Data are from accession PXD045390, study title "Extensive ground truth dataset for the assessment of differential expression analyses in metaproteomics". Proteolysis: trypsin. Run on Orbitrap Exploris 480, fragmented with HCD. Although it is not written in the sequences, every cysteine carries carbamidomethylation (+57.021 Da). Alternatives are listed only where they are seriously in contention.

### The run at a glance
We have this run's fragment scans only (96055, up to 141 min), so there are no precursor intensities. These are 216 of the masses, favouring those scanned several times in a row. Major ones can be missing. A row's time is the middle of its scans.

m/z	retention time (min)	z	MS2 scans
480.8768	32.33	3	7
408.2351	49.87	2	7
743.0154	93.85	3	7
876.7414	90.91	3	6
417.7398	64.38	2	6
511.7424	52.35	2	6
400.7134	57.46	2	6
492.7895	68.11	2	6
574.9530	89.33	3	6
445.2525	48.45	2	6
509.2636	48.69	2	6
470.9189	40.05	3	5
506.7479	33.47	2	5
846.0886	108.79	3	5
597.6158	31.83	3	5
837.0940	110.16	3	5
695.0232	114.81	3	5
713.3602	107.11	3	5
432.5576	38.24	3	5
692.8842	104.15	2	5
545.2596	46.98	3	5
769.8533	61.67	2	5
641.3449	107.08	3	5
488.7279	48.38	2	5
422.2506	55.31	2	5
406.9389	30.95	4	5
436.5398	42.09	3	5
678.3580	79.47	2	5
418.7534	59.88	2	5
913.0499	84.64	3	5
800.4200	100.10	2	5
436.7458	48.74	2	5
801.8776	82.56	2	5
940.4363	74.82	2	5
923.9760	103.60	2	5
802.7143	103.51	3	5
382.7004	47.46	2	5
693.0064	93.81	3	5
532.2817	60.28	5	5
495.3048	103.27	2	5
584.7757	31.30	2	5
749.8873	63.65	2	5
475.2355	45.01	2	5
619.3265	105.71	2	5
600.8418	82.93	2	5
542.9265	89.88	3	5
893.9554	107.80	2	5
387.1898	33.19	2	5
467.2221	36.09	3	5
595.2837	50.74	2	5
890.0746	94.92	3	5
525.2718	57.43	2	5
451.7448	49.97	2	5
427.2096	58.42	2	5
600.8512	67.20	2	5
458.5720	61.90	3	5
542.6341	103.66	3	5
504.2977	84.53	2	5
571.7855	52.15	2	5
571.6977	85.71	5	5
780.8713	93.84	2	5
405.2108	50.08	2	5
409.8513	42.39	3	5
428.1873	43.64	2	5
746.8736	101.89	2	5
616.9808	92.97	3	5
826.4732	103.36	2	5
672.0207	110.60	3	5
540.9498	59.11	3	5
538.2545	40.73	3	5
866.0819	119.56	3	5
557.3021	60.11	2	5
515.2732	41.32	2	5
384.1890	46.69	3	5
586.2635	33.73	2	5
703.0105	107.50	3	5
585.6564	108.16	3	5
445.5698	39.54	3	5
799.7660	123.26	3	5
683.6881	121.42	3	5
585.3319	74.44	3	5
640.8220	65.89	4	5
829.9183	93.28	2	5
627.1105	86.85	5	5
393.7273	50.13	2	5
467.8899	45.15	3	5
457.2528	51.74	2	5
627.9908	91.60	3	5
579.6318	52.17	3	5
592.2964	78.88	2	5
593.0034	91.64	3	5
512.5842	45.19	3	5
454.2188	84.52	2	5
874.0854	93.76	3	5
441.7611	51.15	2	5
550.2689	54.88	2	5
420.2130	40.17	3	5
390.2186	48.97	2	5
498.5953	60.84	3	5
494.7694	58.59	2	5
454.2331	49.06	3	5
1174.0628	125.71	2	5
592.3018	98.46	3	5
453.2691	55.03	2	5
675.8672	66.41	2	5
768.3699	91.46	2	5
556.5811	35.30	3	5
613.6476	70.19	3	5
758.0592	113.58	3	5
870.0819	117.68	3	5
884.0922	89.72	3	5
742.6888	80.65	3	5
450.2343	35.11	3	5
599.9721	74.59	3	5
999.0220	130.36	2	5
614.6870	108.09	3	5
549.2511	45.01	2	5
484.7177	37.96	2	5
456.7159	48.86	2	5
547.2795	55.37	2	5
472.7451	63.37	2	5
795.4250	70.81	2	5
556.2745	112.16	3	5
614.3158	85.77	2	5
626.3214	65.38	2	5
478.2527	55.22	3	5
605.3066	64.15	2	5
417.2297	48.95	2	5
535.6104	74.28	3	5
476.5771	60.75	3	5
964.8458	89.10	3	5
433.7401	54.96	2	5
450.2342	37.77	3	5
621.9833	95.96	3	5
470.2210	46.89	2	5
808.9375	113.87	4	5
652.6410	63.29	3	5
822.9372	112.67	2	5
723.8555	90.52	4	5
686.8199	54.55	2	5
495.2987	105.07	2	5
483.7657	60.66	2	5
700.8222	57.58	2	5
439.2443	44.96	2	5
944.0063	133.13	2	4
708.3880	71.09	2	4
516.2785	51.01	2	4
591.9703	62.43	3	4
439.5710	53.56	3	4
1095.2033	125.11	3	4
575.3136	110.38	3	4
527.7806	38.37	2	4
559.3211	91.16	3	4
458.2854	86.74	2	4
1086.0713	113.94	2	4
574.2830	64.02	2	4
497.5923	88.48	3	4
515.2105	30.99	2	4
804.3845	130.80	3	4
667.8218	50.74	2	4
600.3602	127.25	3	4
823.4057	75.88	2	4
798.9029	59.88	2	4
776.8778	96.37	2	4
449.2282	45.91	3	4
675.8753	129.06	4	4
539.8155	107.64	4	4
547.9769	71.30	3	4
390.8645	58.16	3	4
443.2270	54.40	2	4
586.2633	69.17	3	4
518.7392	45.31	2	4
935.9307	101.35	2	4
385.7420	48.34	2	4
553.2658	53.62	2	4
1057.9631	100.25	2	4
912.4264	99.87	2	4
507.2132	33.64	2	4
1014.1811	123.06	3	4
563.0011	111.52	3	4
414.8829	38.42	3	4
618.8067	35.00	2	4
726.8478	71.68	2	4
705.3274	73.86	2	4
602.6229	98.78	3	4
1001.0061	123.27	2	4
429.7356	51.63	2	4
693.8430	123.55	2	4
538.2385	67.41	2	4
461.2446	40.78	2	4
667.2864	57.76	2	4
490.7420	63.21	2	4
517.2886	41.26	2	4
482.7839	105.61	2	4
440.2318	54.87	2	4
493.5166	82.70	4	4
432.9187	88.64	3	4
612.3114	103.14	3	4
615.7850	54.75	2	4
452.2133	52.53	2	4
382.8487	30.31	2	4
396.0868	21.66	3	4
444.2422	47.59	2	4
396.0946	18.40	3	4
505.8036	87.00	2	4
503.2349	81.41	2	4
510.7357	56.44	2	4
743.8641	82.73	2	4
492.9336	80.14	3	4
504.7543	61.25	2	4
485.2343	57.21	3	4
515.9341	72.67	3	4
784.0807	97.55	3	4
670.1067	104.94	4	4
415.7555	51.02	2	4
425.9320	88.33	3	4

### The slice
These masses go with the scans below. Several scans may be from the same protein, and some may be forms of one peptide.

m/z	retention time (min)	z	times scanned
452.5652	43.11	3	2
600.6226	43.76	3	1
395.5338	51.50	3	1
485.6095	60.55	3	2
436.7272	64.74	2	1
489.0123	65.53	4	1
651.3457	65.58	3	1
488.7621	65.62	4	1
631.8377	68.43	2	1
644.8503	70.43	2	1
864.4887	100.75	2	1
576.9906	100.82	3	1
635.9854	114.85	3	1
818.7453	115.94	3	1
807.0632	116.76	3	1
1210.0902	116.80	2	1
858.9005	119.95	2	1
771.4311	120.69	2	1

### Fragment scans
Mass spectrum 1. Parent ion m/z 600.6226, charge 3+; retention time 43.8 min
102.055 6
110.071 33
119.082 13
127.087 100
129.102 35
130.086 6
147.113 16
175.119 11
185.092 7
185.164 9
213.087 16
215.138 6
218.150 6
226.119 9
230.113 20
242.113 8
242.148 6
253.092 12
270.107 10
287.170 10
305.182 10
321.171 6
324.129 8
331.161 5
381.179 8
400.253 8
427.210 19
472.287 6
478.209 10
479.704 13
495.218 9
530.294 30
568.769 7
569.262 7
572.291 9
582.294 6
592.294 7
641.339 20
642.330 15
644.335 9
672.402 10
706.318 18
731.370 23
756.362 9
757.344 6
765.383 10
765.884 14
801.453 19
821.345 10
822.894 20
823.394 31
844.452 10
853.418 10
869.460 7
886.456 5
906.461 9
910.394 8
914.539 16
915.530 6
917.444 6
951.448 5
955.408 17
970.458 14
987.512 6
Labelled peaks: nothing assigned
Possible sequences: none found

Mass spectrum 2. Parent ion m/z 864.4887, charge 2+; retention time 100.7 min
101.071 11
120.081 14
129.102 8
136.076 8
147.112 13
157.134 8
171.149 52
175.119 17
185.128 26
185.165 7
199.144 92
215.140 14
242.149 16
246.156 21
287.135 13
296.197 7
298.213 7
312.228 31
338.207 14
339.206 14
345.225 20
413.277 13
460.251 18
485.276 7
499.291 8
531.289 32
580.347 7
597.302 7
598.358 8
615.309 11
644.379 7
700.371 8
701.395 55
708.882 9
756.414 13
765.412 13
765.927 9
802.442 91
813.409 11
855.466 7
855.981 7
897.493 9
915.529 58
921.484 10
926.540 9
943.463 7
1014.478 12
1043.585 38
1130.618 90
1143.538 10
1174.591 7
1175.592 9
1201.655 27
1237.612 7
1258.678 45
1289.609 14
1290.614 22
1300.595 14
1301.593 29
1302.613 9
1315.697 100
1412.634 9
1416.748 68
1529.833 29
Labelled peaks:
ion	m/z
y1	175.119
y2	246.156
y3	345.225
y4	460.251
y5	531.289
y6	644.379
y7	701.395
y8	802.442
y9	915.529
y10	1043.585
y11	1130.618
y12	1201.655
y13	1258.678
y14	1315.697
y15	1416.748
y15^2+	708.882
y16	1529.833
y16^2+	765.412
b2	199.144
b3	312.228
b4	413.277
b7	598.358
b10	926.540
y16-H2O^2+	756.414
b7-H2O	580.347
a2	171.149
parent-NH3^2+	855.981
int(LA-CO)	157.134
int(LA)	185.128
int(LT)	215.140
int(QL)	242.149
int(ASQ)	287.135
Q immonium	101.071
Possible sequences:
1. VVLTGGASQLTGLADVAR (99%)
From: Cell division protein FtsA (ftsA, Q1ME41, Rhizobium johnstonii)

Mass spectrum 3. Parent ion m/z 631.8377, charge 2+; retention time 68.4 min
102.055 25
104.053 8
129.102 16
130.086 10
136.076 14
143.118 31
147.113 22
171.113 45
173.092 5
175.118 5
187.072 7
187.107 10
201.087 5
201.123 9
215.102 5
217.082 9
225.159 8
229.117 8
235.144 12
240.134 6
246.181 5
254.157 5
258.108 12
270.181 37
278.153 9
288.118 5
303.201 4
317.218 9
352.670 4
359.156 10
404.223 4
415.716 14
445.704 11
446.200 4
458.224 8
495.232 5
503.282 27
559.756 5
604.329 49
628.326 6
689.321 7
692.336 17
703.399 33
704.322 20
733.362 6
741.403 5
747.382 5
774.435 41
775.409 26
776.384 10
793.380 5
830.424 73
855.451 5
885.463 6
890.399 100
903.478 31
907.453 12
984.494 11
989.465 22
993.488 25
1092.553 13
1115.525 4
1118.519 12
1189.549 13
Labelled peaks:
ion	m/z
y1	147.113
y2	246.181
y3	303.201
y8	830.424
y8^2+	415.716
y9	993.488
y10	1092.553
b2	171.113
b3	270.181
y1-H2O	129.102
y1-NH3	130.086
a2	143.118
Y immonium	136.076
Possible sequences:
1. AVVYPTVDDGVK (99%)
From: GFO/IDH/MocA family oxidoreductase (RL4170, Q1MBM4, Rhizobium johnstonii)
Likely co-fragmented peptide: RPSYEAADVEAVTGEAVK, 3+, precursor 631.32. Ions: y3 317.218, y5 503.282, y6 604.329, y7 703.399, y8 774.435, b8 890.399, y9 903.478, b9 989.465, b11 1189.549

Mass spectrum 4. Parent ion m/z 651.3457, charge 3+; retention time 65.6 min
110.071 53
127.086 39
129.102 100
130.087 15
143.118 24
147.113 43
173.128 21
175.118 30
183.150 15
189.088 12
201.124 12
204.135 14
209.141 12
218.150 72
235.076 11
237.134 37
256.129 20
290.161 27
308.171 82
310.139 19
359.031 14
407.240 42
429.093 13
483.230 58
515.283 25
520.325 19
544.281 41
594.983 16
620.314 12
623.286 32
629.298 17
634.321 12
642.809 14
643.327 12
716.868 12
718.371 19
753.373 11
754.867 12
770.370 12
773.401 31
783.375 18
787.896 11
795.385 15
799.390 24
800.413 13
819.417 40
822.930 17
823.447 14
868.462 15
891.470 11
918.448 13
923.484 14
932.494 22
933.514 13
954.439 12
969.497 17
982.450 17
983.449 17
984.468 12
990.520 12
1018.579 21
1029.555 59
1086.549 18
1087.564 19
Labelled peaks:
ion	m/z
y1	147.113
y2	218.150
y7	718.371
y8	819.417
y9	932.494
y10	1029.555
y10^2+	515.283
y13^2+	716.868
y14^2+	773.401
y15^2+	822.930
y16^2+	891.470
b3	308.171
b4	407.240
b5	520.325
b7	795.385
b8	923.484
y1-H2O	129.102
y1-NH3	130.087
y2-NH3	201.124
b3-H2O	290.161
a2	143.118
int(TS)	189.088
int(HV-CO)	209.141
int(HV)	237.134
H immonium	110.071
Possible sequences:
1. GIHVICDKPLTSNLADAK (99%)
From: GFO/IDH/MocA family oxidoreductase (RL4170, Q1MBM4, Rhizobium johnstonii)

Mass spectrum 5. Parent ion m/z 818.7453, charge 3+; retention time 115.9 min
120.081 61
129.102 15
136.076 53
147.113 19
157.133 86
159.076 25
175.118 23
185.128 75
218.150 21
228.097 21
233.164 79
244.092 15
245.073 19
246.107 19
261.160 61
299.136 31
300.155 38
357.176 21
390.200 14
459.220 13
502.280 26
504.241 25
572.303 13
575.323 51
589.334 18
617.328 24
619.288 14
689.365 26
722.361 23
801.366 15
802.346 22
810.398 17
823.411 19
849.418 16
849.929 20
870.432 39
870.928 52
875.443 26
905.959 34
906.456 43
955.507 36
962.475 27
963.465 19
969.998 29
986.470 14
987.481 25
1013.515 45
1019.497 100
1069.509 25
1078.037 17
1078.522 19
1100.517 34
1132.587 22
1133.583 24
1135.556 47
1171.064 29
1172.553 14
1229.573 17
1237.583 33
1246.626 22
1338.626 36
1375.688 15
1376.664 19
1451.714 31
Labelled peaks:
ion	m/z
y1	175.118
y4	502.280
y6	722.361
y7	823.411
y8	986.470
y9	1100.517
y10	1237.583
y10^2+	619.288
y11	1338.626
y12	1451.714
y14^2+	849.418
y15^2+	905.959
y17^2+	969.998
y18^2+	1013.515
y19^2+	1078.037
y20^2+	1135.556
y21^2+	1171.064
b2	185.128
b3	300.155
y19-NH3^2+	1069.509
a2	157.133
int(TG)	159.076
F immonium	120.081
Y immonium	136.076
y15^2+ isotope	906.456
Possible sequences:
1. IADESGALFVLTHNYTGYPMVR (99%)
From: GFO/IDH/MocA family oxidoreductase (RL4170, Q1MBM4, Rhizobium johnstonii)
Likely co-fragmented peptide: FLENLGSWNPM(ox)LAK, 2+, precursor 818.41. Ions: y1 147.113, y2 218.150, b2 261.160, b3 390.200, b4 504.241, y5 575.323, b5 617.328, y6 689.365, y7 875.443, y8 962.475, y9 1019.497, y10 1132.587, y11 1246.626

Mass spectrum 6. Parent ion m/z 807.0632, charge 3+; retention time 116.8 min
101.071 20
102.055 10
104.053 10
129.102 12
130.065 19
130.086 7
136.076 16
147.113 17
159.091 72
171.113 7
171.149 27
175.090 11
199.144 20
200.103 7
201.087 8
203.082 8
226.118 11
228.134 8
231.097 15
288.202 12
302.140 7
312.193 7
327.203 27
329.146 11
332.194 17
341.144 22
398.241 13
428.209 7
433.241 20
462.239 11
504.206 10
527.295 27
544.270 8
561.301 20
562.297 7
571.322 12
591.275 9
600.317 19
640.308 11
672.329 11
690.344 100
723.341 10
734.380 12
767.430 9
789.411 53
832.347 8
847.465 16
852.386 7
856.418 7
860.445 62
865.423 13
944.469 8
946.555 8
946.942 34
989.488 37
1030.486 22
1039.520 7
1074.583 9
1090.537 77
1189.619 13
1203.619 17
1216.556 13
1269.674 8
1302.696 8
Labelled peaks:
ion	m/z
y1	147.113
y3	332.194
y4	433.241
y5	561.301
y7	789.411
y8	860.445
y9	989.488
y10	1090.537
y11	1203.619
y15^2+	865.423
y16^2+	946.942
b2	199.144
b3	327.203
b4	398.241
b6	690.344
b9	1030.486
b10	1216.556
y1-H2O	129.102
y1-NH3	130.086
y5-NH3	544.270
y15-H2O^2+	856.418
b6-H2O	672.329
a2	171.149
int(AV)	171.113
int(QA)	200.103
int(AE)	201.087
int(PQ)	226.118
int(VQ)	228.134
int(TE)	231.097
int(QAE)	329.146
int(PQD)	341.144
int(YPQD)	504.206
int(PQDWL)	640.308
Q immonium	101.071
E immonium	102.055
Y immonium	136.076
W immonium	159.091
Possible sequences:
1. VVQAEYPQDWLTEAVEQTGQK (99%)
From: GFO/IDH/MocA family oxidoreductase (RL4170, Q1MBM4, Rhizobium johnstonii)
Likely co-fragmented peptide: TPLLDQVIYPADLR, 2+, precursor 807.45. Ions: y2 288.202, b3 312.193, y5 571.322, y6 734.380, b7 767.430, y7 847.465, y10 1189.619

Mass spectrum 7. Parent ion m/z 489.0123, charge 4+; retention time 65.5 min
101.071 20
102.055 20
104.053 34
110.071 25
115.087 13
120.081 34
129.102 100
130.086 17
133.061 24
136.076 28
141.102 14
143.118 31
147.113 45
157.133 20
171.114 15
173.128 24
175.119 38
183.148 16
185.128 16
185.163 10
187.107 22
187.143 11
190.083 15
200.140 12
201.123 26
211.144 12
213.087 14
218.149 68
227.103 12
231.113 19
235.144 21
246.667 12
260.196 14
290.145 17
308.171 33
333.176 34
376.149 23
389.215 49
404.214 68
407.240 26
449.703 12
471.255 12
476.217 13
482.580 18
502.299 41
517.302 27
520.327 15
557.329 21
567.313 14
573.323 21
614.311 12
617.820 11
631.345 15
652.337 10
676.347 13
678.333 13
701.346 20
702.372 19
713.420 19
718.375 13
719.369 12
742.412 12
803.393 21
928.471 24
Labelled peaks:
ion	m/z
y1	147.113
y2	218.149
y3	333.176
y4	404.214
y5	517.302
y6	631.345
y7	718.375
b2	171.114
b3	308.171
b4	407.240
b5	520.327
b10^2+	567.313
y1-H2O	129.102
y1-NH3	130.086
y2-H2O	200.140
y2-NH3	201.123
y6-NH3	614.311
y7-NH3	701.346
b12-H2O^2+	652.337
a2	143.118
H immonium	110.071
Possible sequences:
1. GIHVICDKPLTSNLADAK selected as M+1 (99%)
From: GFO/IDH/MocA family oxidoreductase (RL4170, Q1MBM4, Rhizobium johnstonii)

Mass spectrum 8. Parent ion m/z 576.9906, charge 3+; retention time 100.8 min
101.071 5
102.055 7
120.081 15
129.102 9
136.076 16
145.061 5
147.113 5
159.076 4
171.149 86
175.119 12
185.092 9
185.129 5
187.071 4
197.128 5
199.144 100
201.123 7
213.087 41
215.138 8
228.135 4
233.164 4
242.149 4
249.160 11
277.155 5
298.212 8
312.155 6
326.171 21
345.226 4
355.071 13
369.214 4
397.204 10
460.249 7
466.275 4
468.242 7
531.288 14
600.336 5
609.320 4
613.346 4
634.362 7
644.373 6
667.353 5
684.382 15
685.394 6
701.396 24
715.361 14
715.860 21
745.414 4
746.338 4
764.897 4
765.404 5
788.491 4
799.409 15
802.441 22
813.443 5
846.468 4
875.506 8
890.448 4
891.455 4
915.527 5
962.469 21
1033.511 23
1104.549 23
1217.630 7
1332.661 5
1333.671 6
Labelled peaks:
ion	m/z
y1	175.119
y3	345.226
y4	460.249
y5	531.288
y6	644.373
y7	701.396
y8	802.441
y9	915.527
b2	199.144
b8	685.394
b9	813.443
a2	171.149
int(GLA)	242.149
Q immonium	101.071
Possible sequences:
1. VVLTGGASQLTGLADVAR selected as M+1 (95%)
From: Cell division protein FtsA (ftsA, Q1ME41, Rhizobium johnstonii)

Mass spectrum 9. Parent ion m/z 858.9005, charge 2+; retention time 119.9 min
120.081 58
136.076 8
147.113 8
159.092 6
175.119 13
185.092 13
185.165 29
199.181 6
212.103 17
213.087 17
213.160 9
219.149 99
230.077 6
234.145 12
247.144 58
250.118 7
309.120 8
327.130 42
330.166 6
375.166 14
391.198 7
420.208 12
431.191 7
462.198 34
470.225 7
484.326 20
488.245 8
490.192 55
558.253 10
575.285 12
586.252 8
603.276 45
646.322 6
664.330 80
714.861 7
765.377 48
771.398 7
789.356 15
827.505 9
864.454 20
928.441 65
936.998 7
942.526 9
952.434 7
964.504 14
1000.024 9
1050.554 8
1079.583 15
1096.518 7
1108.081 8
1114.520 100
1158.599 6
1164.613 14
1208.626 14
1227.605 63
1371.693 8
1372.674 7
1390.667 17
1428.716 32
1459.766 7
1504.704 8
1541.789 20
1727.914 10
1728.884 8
Labelled peaks:
ion	m/z
y1	147.113
y2	234.145
y4	420.208
y6	664.330
y7	765.377
y8	928.441
y9	1114.520
y10	1227.605
y11	1390.667
y12	1504.704
b2	213.087
b3	327.130
b4	490.192
b5	603.276
b6	789.356
y6-H2O	646.322
y9-H2O	1096.518
b3-H2O	309.120
b5-NH3	586.252
a2	185.092
a4	462.198
a5	575.285
int(PN)	212.103
int(PNY)	375.166
int(NYL)	391.198
int(PFGE)	431.191
F immonium	120.081
Y immonium	136.076
W immonium	159.092
Possible sequences:
1. DPNYLWYTPFGESK (99%)
From: GFO/IDH/MocA family oxidoreductase (RL4170, Q1MBM4, Rhizobium johnstonii)

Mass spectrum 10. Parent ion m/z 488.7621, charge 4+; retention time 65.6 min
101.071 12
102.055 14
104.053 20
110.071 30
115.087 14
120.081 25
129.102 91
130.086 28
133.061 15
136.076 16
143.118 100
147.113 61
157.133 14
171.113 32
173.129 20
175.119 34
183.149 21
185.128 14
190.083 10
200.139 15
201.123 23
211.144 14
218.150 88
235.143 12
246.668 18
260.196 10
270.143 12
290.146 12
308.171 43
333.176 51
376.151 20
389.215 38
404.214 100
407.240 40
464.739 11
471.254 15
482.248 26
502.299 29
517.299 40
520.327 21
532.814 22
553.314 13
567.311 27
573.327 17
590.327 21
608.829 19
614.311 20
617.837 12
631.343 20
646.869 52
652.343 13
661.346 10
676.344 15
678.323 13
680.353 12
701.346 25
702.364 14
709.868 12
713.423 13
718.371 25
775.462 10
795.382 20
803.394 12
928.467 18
The same neutral mass as scan 4, at another charge and at about the same time. The peaks in common include scan 4's b3, b4, b5, b7, y1, y2 and y7.
Labelled peaks:
ion	m/z
y1	147.113
y2	218.150
y3	333.176
y4	404.214
y5	517.299
y6	631.343
y7	718.371
b2	171.113
b3	308.171
b4	407.240
b5	520.327
b6	680.353
b7	795.382
b10^2+	567.311
b11^2+	617.837
b12^2+	661.346
y1-H2O	129.102
y1-NH3	130.086
y2-H2O	200.139
y2-NH3	201.123
y6-NH3	614.311
y7-NH3	701.346
b11-H2O^2+	608.829
b12-H2O^2+	652.343
a2	143.118
int(LA-CO)	157.133
int(PL-CO)	183.149
int(LA)	185.128
int(PL)	211.144
H immonium	110.071
Possible sequences:
1. GIHVICDKPLTSNLADAK (99%)
From: GFO/IDH/MocA family oxidoreductase (RL4170, Q1MBM4, Rhizobium johnstonii)

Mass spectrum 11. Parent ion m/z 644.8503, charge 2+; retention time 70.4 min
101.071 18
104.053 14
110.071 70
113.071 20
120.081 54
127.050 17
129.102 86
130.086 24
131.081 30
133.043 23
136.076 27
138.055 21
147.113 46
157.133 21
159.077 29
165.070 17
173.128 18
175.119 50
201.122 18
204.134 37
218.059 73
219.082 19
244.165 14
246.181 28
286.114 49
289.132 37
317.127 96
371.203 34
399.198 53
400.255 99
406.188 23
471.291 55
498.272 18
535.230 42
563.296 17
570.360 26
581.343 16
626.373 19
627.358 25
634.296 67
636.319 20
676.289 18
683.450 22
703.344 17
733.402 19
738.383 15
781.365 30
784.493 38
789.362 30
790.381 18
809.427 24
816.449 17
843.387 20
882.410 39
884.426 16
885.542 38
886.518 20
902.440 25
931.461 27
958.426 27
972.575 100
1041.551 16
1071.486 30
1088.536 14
Labelled peaks:
ion	m/z
y1	147.113
y2	204.134
y4	400.255
y5	471.291
y6	570.360
y7	683.450
y8	784.493
y9	885.542
y10	972.575
b2	218.059
b3	317.127
y1-H2O	129.102
y1-NH3	130.086
a1	133.043
a3	289.132
Possible sequences:
1. CGVSTTLVAPVGK (99%)
From: Ribokinase (rbsK, Q1M952, Rhizobium johnstonii)

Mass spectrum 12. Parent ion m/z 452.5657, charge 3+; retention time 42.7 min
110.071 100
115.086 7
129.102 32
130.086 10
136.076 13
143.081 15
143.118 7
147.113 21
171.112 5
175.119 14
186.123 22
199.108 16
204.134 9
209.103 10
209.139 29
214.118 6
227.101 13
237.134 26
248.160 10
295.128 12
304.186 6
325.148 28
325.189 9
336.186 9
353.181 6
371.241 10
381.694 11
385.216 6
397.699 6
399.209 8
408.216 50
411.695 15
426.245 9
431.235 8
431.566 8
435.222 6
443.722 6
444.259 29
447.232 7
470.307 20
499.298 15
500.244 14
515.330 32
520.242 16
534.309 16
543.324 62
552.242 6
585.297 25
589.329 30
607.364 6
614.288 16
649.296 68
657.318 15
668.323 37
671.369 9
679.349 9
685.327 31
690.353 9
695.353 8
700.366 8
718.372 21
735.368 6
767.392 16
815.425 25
Labelled peaks:
ion	m/z
y1	175.119
y4	534.309
y5	671.369
y5^2+	336.186
b3	385.216
b4	500.244
b5	614.288
b6	685.327
b7^2+	411.695
y3-CH4SO	371.241
y4-CH4SO	470.307
y5-CH4SO	607.364
y5-CH4SO^2+	304.186
parent-CH4SO^3+	431.235
H immonium	110.071
parent-CH4SO^3+ isotope	431.566
Possible sequences:
1. RLDDNAHVM(ox)LR (99%)
From: GFO/IDH/MocA family oxidoreductase (RL4170, Q1MBM4, Rhizobium johnstonii)
Likely co-fragmented peptide: SRVTVPEGTQVGK, 3+, precursor 453.25. Ions: y1 147.113, y2 204.134, b5 543.324, y6 589.329, y7 718.372, y8 815.425

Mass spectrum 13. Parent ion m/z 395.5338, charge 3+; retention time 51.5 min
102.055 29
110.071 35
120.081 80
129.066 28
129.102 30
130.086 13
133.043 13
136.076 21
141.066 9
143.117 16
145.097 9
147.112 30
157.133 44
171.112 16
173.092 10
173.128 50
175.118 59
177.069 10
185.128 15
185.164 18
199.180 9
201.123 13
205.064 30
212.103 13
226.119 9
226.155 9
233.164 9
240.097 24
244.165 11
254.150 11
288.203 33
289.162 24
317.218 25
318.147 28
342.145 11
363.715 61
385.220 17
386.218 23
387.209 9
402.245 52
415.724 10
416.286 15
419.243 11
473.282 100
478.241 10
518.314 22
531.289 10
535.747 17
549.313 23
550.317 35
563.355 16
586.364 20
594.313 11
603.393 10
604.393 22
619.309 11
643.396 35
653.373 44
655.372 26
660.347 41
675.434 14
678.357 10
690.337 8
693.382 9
Labelled peaks:
ion	m/z
y1	175.118
y2	288.203
y3	419.243
y4	518.314
y5	655.372
y8^2+	478.241
y9^2+	535.747
a2	201.123
H immonium	110.071
Possible sequences:
1. LDDNAHVMLR selected as M+1 (98%)
From: GFO/IDH/MocA family oxidoreductase (RL4170, Q1MBM4, Rhizobium johnstonii)

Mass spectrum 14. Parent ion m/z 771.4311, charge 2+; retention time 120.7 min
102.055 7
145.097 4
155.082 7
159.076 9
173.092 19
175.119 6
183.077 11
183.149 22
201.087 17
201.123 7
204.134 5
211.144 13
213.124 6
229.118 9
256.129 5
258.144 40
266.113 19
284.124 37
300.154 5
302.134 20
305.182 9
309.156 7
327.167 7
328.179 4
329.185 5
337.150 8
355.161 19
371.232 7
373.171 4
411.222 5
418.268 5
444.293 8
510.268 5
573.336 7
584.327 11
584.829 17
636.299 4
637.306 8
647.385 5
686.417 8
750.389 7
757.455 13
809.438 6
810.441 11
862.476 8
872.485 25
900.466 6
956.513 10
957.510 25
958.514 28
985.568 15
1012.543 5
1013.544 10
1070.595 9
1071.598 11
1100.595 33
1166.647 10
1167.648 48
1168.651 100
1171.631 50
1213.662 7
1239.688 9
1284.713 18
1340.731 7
Labelled peaks:
ion	m/z
y1	175.119
y4	444.293
y5	573.336
y6	686.417
y7	757.455
y8	872.485
y9	985.568
y10	1100.595
y11	1171.631
y12	1284.713
b2	159.076
b3	258.144
b4	371.232
int(IAD)	300.154
E immonium	102.055
Possible sequences:
1. TGVIADLDALEGVIR (99%)
From: Cell division protein FtsA (ftsA, Q1ME41, Rhizobium johnstonii)
Likely co-fragmented peptide: EATAPIFYDILTGK, 2+, precursor 769.91. Ions: b2 201.087, y2 204.134, b3 302.134, y3 305.182, b4 373.171, y4 418.268, y7 809.438, y8 956.513, y10 1166.647

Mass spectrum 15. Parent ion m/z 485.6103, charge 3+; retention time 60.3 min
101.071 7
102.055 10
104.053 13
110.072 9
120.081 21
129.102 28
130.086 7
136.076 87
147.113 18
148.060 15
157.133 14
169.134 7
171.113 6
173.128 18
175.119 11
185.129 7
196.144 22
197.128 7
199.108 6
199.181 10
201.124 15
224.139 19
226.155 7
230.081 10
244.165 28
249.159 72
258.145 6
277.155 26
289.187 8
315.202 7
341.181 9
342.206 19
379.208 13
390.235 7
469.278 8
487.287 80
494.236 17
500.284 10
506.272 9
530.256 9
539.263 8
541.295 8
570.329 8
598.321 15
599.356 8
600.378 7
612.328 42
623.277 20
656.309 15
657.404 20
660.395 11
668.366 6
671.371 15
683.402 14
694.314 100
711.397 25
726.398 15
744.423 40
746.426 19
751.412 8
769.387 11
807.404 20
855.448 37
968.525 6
Labelled peaks:
ion	m/z
y1	147.113
y3	289.187
y4	390.235
y5	487.287
y6	600.378
y8	744.423
y14^2+	671.371
b2	171.113
b6	612.328
b7	711.397
b9	855.448
b10	968.525
y1-H2O	129.102
y1-NH3	130.086
y2-NH3	201.124
y5-H2O	469.278
a7	683.402
int(SGL)	258.145
int(PTAA)	341.181
M immonium	104.053
Possible sequences:
1. IGRPMGVSGLPTAAK (99%)
From: Cell division protein FtsA (ftsA, Q1ME41, Rhizobium johnstonii)

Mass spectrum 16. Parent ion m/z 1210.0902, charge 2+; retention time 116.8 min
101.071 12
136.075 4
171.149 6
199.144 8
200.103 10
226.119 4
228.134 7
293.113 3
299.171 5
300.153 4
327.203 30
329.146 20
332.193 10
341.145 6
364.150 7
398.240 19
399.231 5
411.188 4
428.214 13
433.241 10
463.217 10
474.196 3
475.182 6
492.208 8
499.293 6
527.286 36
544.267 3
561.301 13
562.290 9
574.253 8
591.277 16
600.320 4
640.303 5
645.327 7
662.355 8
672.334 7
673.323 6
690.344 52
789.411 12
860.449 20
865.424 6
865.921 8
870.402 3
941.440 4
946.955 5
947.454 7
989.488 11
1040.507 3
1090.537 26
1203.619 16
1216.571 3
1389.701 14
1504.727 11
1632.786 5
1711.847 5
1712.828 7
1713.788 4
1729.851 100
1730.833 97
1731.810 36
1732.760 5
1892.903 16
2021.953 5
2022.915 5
Same neutral mass as scan 6, in a different charge state and at about the same time. Shared peaks include scan 6's y5, y7, y8, y9, y10, y11, y15^2+ and y16^2+.
Labelled peaks:
ion	m/z
y3	332.193
y4	433.241
y5	561.301
y7	789.411
y8	860.449
y9	989.488
y10	1090.537
y11	1203.619
y12	1389.701
y13	1504.727
y14	1632.786
y15^2+	865.424
y16	1892.903
y16^2+	946.955
y17	2021.953
b2	199.144
b3	327.203
b4	398.240
b5	527.286
b6	690.344
b10	1216.571
b15	1729.851
y5-NH3	544.267
b6-H2O	672.334
b6-NH3	673.323
b15-H2O	1711.847
b15-NH3	1712.828
a2	171.149
a6	662.355
int(QA)	200.103
int(PQ)	226.119
int(VQ)	228.134
int(EY)	293.113
int(VQA)	299.171
int(EAV)	300.153
int(QAE)	329.146
int(PQD)	341.145
int(AEY)	364.150
int(VQAE)	428.214
int(QAEY)	492.208
Q immonium	101.071
Y immonium	136.075
y15^2+ isotope	865.921
y16^2+ isotope	947.454
Possible sequences:
1. VVQAEYPQDWLTEAVEQTGQK (99%)
From: GFO/IDH/MocA family oxidoreductase (RL4170, Q1MBM4, Rhizobium johnstonii)

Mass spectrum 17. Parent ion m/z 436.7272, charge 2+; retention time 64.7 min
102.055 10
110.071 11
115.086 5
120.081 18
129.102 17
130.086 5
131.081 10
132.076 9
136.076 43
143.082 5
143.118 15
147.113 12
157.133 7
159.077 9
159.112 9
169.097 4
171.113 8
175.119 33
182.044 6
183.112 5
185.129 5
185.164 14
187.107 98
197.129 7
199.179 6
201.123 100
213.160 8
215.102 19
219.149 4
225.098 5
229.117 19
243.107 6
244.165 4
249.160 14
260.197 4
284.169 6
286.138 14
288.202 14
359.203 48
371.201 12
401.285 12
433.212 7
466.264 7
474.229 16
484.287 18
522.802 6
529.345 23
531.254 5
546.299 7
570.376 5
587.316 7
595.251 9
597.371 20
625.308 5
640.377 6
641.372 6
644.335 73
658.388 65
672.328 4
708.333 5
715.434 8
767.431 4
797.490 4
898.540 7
Labelled peaks:
ion	m/z
y1	175.119
y3	359.203
y4	474.229
y5	587.316
y6	644.335
b2	229.117
b3	286.138
a2	201.123
Possible sequences:
1. DLGLDPSR (98%)
From: GFO/IDH/MocA family oxidoreductase (RL4170, Q1MBM4, Rhizobium johnstonii)
Likely co-fragmented peptide: NQGITSIIISHK, 3+, precursor 437.59. Ions: y1 147.113, b2 243.107, y2 284.169, y3 371.201, y4 484.287, y5 597.371, y7 797.490

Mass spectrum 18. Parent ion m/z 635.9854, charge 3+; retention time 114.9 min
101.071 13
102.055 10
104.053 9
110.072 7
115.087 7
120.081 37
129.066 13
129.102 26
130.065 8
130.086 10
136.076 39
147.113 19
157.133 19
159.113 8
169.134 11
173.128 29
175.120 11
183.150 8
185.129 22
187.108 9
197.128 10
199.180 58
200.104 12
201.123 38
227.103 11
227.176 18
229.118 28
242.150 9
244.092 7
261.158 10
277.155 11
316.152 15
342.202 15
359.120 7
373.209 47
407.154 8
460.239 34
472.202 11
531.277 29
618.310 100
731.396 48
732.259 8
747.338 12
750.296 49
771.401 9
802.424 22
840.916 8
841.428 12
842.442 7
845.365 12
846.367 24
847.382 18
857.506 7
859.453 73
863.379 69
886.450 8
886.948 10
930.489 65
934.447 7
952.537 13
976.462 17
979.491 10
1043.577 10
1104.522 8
Labelled peaks:
ion	m/z
y1	147.113
y3	373.209
y3^2+	187.108
y4	460.239
y5	531.277
y6	618.310
y7	731.396
y8	802.424
y9	859.453
y10	930.489
y11	1043.577
b2	229.118
b4	472.202
b6	750.296
b7	863.379
b8	976.462
b10	1104.522
y1-H2O	129.102
y1-NH3	130.086
b7-H2O	845.365
a2	201.123
a3	316.152
int(AG)	129.066
int(IA-CO)	157.133
int(IA)	185.129
int(LI-CO)	199.180
int(AGA)	200.104
int(PE)	227.103
int(LI)	227.176
int(IAG)	242.150
int(DQ)	244.092
int(DLI)	342.202
int(DDQ)	359.120
int(DQY)	407.154
Q immonium	101.071
E immonium	102.055
Y immonium	136.076
Possible sequences:
1. IDDQYDLIAGALSASPEK (99%)
From: GFO/IDH/MocA family oxidoreductase (RL4170, Q1MBM4, Rhizobium johnstonii)

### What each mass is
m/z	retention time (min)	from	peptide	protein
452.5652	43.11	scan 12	RLDDNAHVM(ox)LR	GFO/IDH/MocA family oxidoreductase (Q1MBM4)
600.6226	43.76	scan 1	unknown	-
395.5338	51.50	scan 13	LDDNAHVMLR selected as M+1	GFO/IDH/MocA family oxidoreductase (Q1MBM4)
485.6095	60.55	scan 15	IGRPMGVSGLPTAAK	ftsA
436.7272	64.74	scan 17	DLGLDPSR	GFO/IDH/MocA family oxidoreductase (Q1MBM4)
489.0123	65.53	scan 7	GIHVICDKPLTSNLADAK selected as M+1	GFO/IDH/MocA family oxidoreductase (Q1MBM4)
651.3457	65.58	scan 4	GIHVICDKPLTSNLADAK	GFO/IDH/MocA family oxidoreductase (Q1MBM4)
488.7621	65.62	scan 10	GIHVICDKPLTSNLADAK	GFO/IDH/MocA family oxidoreductase (Q1MBM4)
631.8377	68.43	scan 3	AVVYPTVDDGVK	GFO/IDH/MocA family oxidoreductase (Q1MBM4)
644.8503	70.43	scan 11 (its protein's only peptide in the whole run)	CGVSTTLVAPVGK	rbsK (rests on one peptide)
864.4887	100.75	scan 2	VVLTGGASQLTGLADVAR	ftsA
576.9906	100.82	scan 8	VVLTGGASQLTGLADVAR selected as M+1	ftsA
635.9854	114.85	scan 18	IDDQYDLIAGALSASPEK	GFO/IDH/MocA family oxidoreductase (Q1MBM4)
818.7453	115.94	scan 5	IADESGALFVLTHNYTGYPMVR	GFO/IDH/MocA family oxidoreductase (Q1MBM4)
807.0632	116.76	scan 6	VVQAEYPQDWLTEAVEQTGQK	GFO/IDH/MocA family oxidoreductase (Q1MBM4)
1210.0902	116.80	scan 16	VVQAEYPQDWLTEAVEQTGQK	GFO/IDH/MocA family oxidoreductase (Q1MBM4)
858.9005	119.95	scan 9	DPNYLWYTPFGESK	GFO/IDH/MocA family oxidoreductase (Q1MBM4)
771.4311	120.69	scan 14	TGVIADLDALEGVIR	ftsA

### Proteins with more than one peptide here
- Scans 2, 8, 14 and 15: 3 peptides of Cell division protein FtsA (ftsA, Q1ME41, Rhizobium johnstonii). These scans cover residues 73-87, 353-370 and 379-393 of its 443 residues.
- Scans 3, 4, 5, 6, 7, 9, 10, 12, 13, 16, 17 and 18: 9 peptides of GFO/IDH/MocA family oxidoreductase (RL4170, Q1MBM4, Rhizobium johnstonii). These scans cover residues 38-55, 62-69, 111-128, 133-154, 170-190, 241-251, 295-308 and 363-374 of its 395 residues.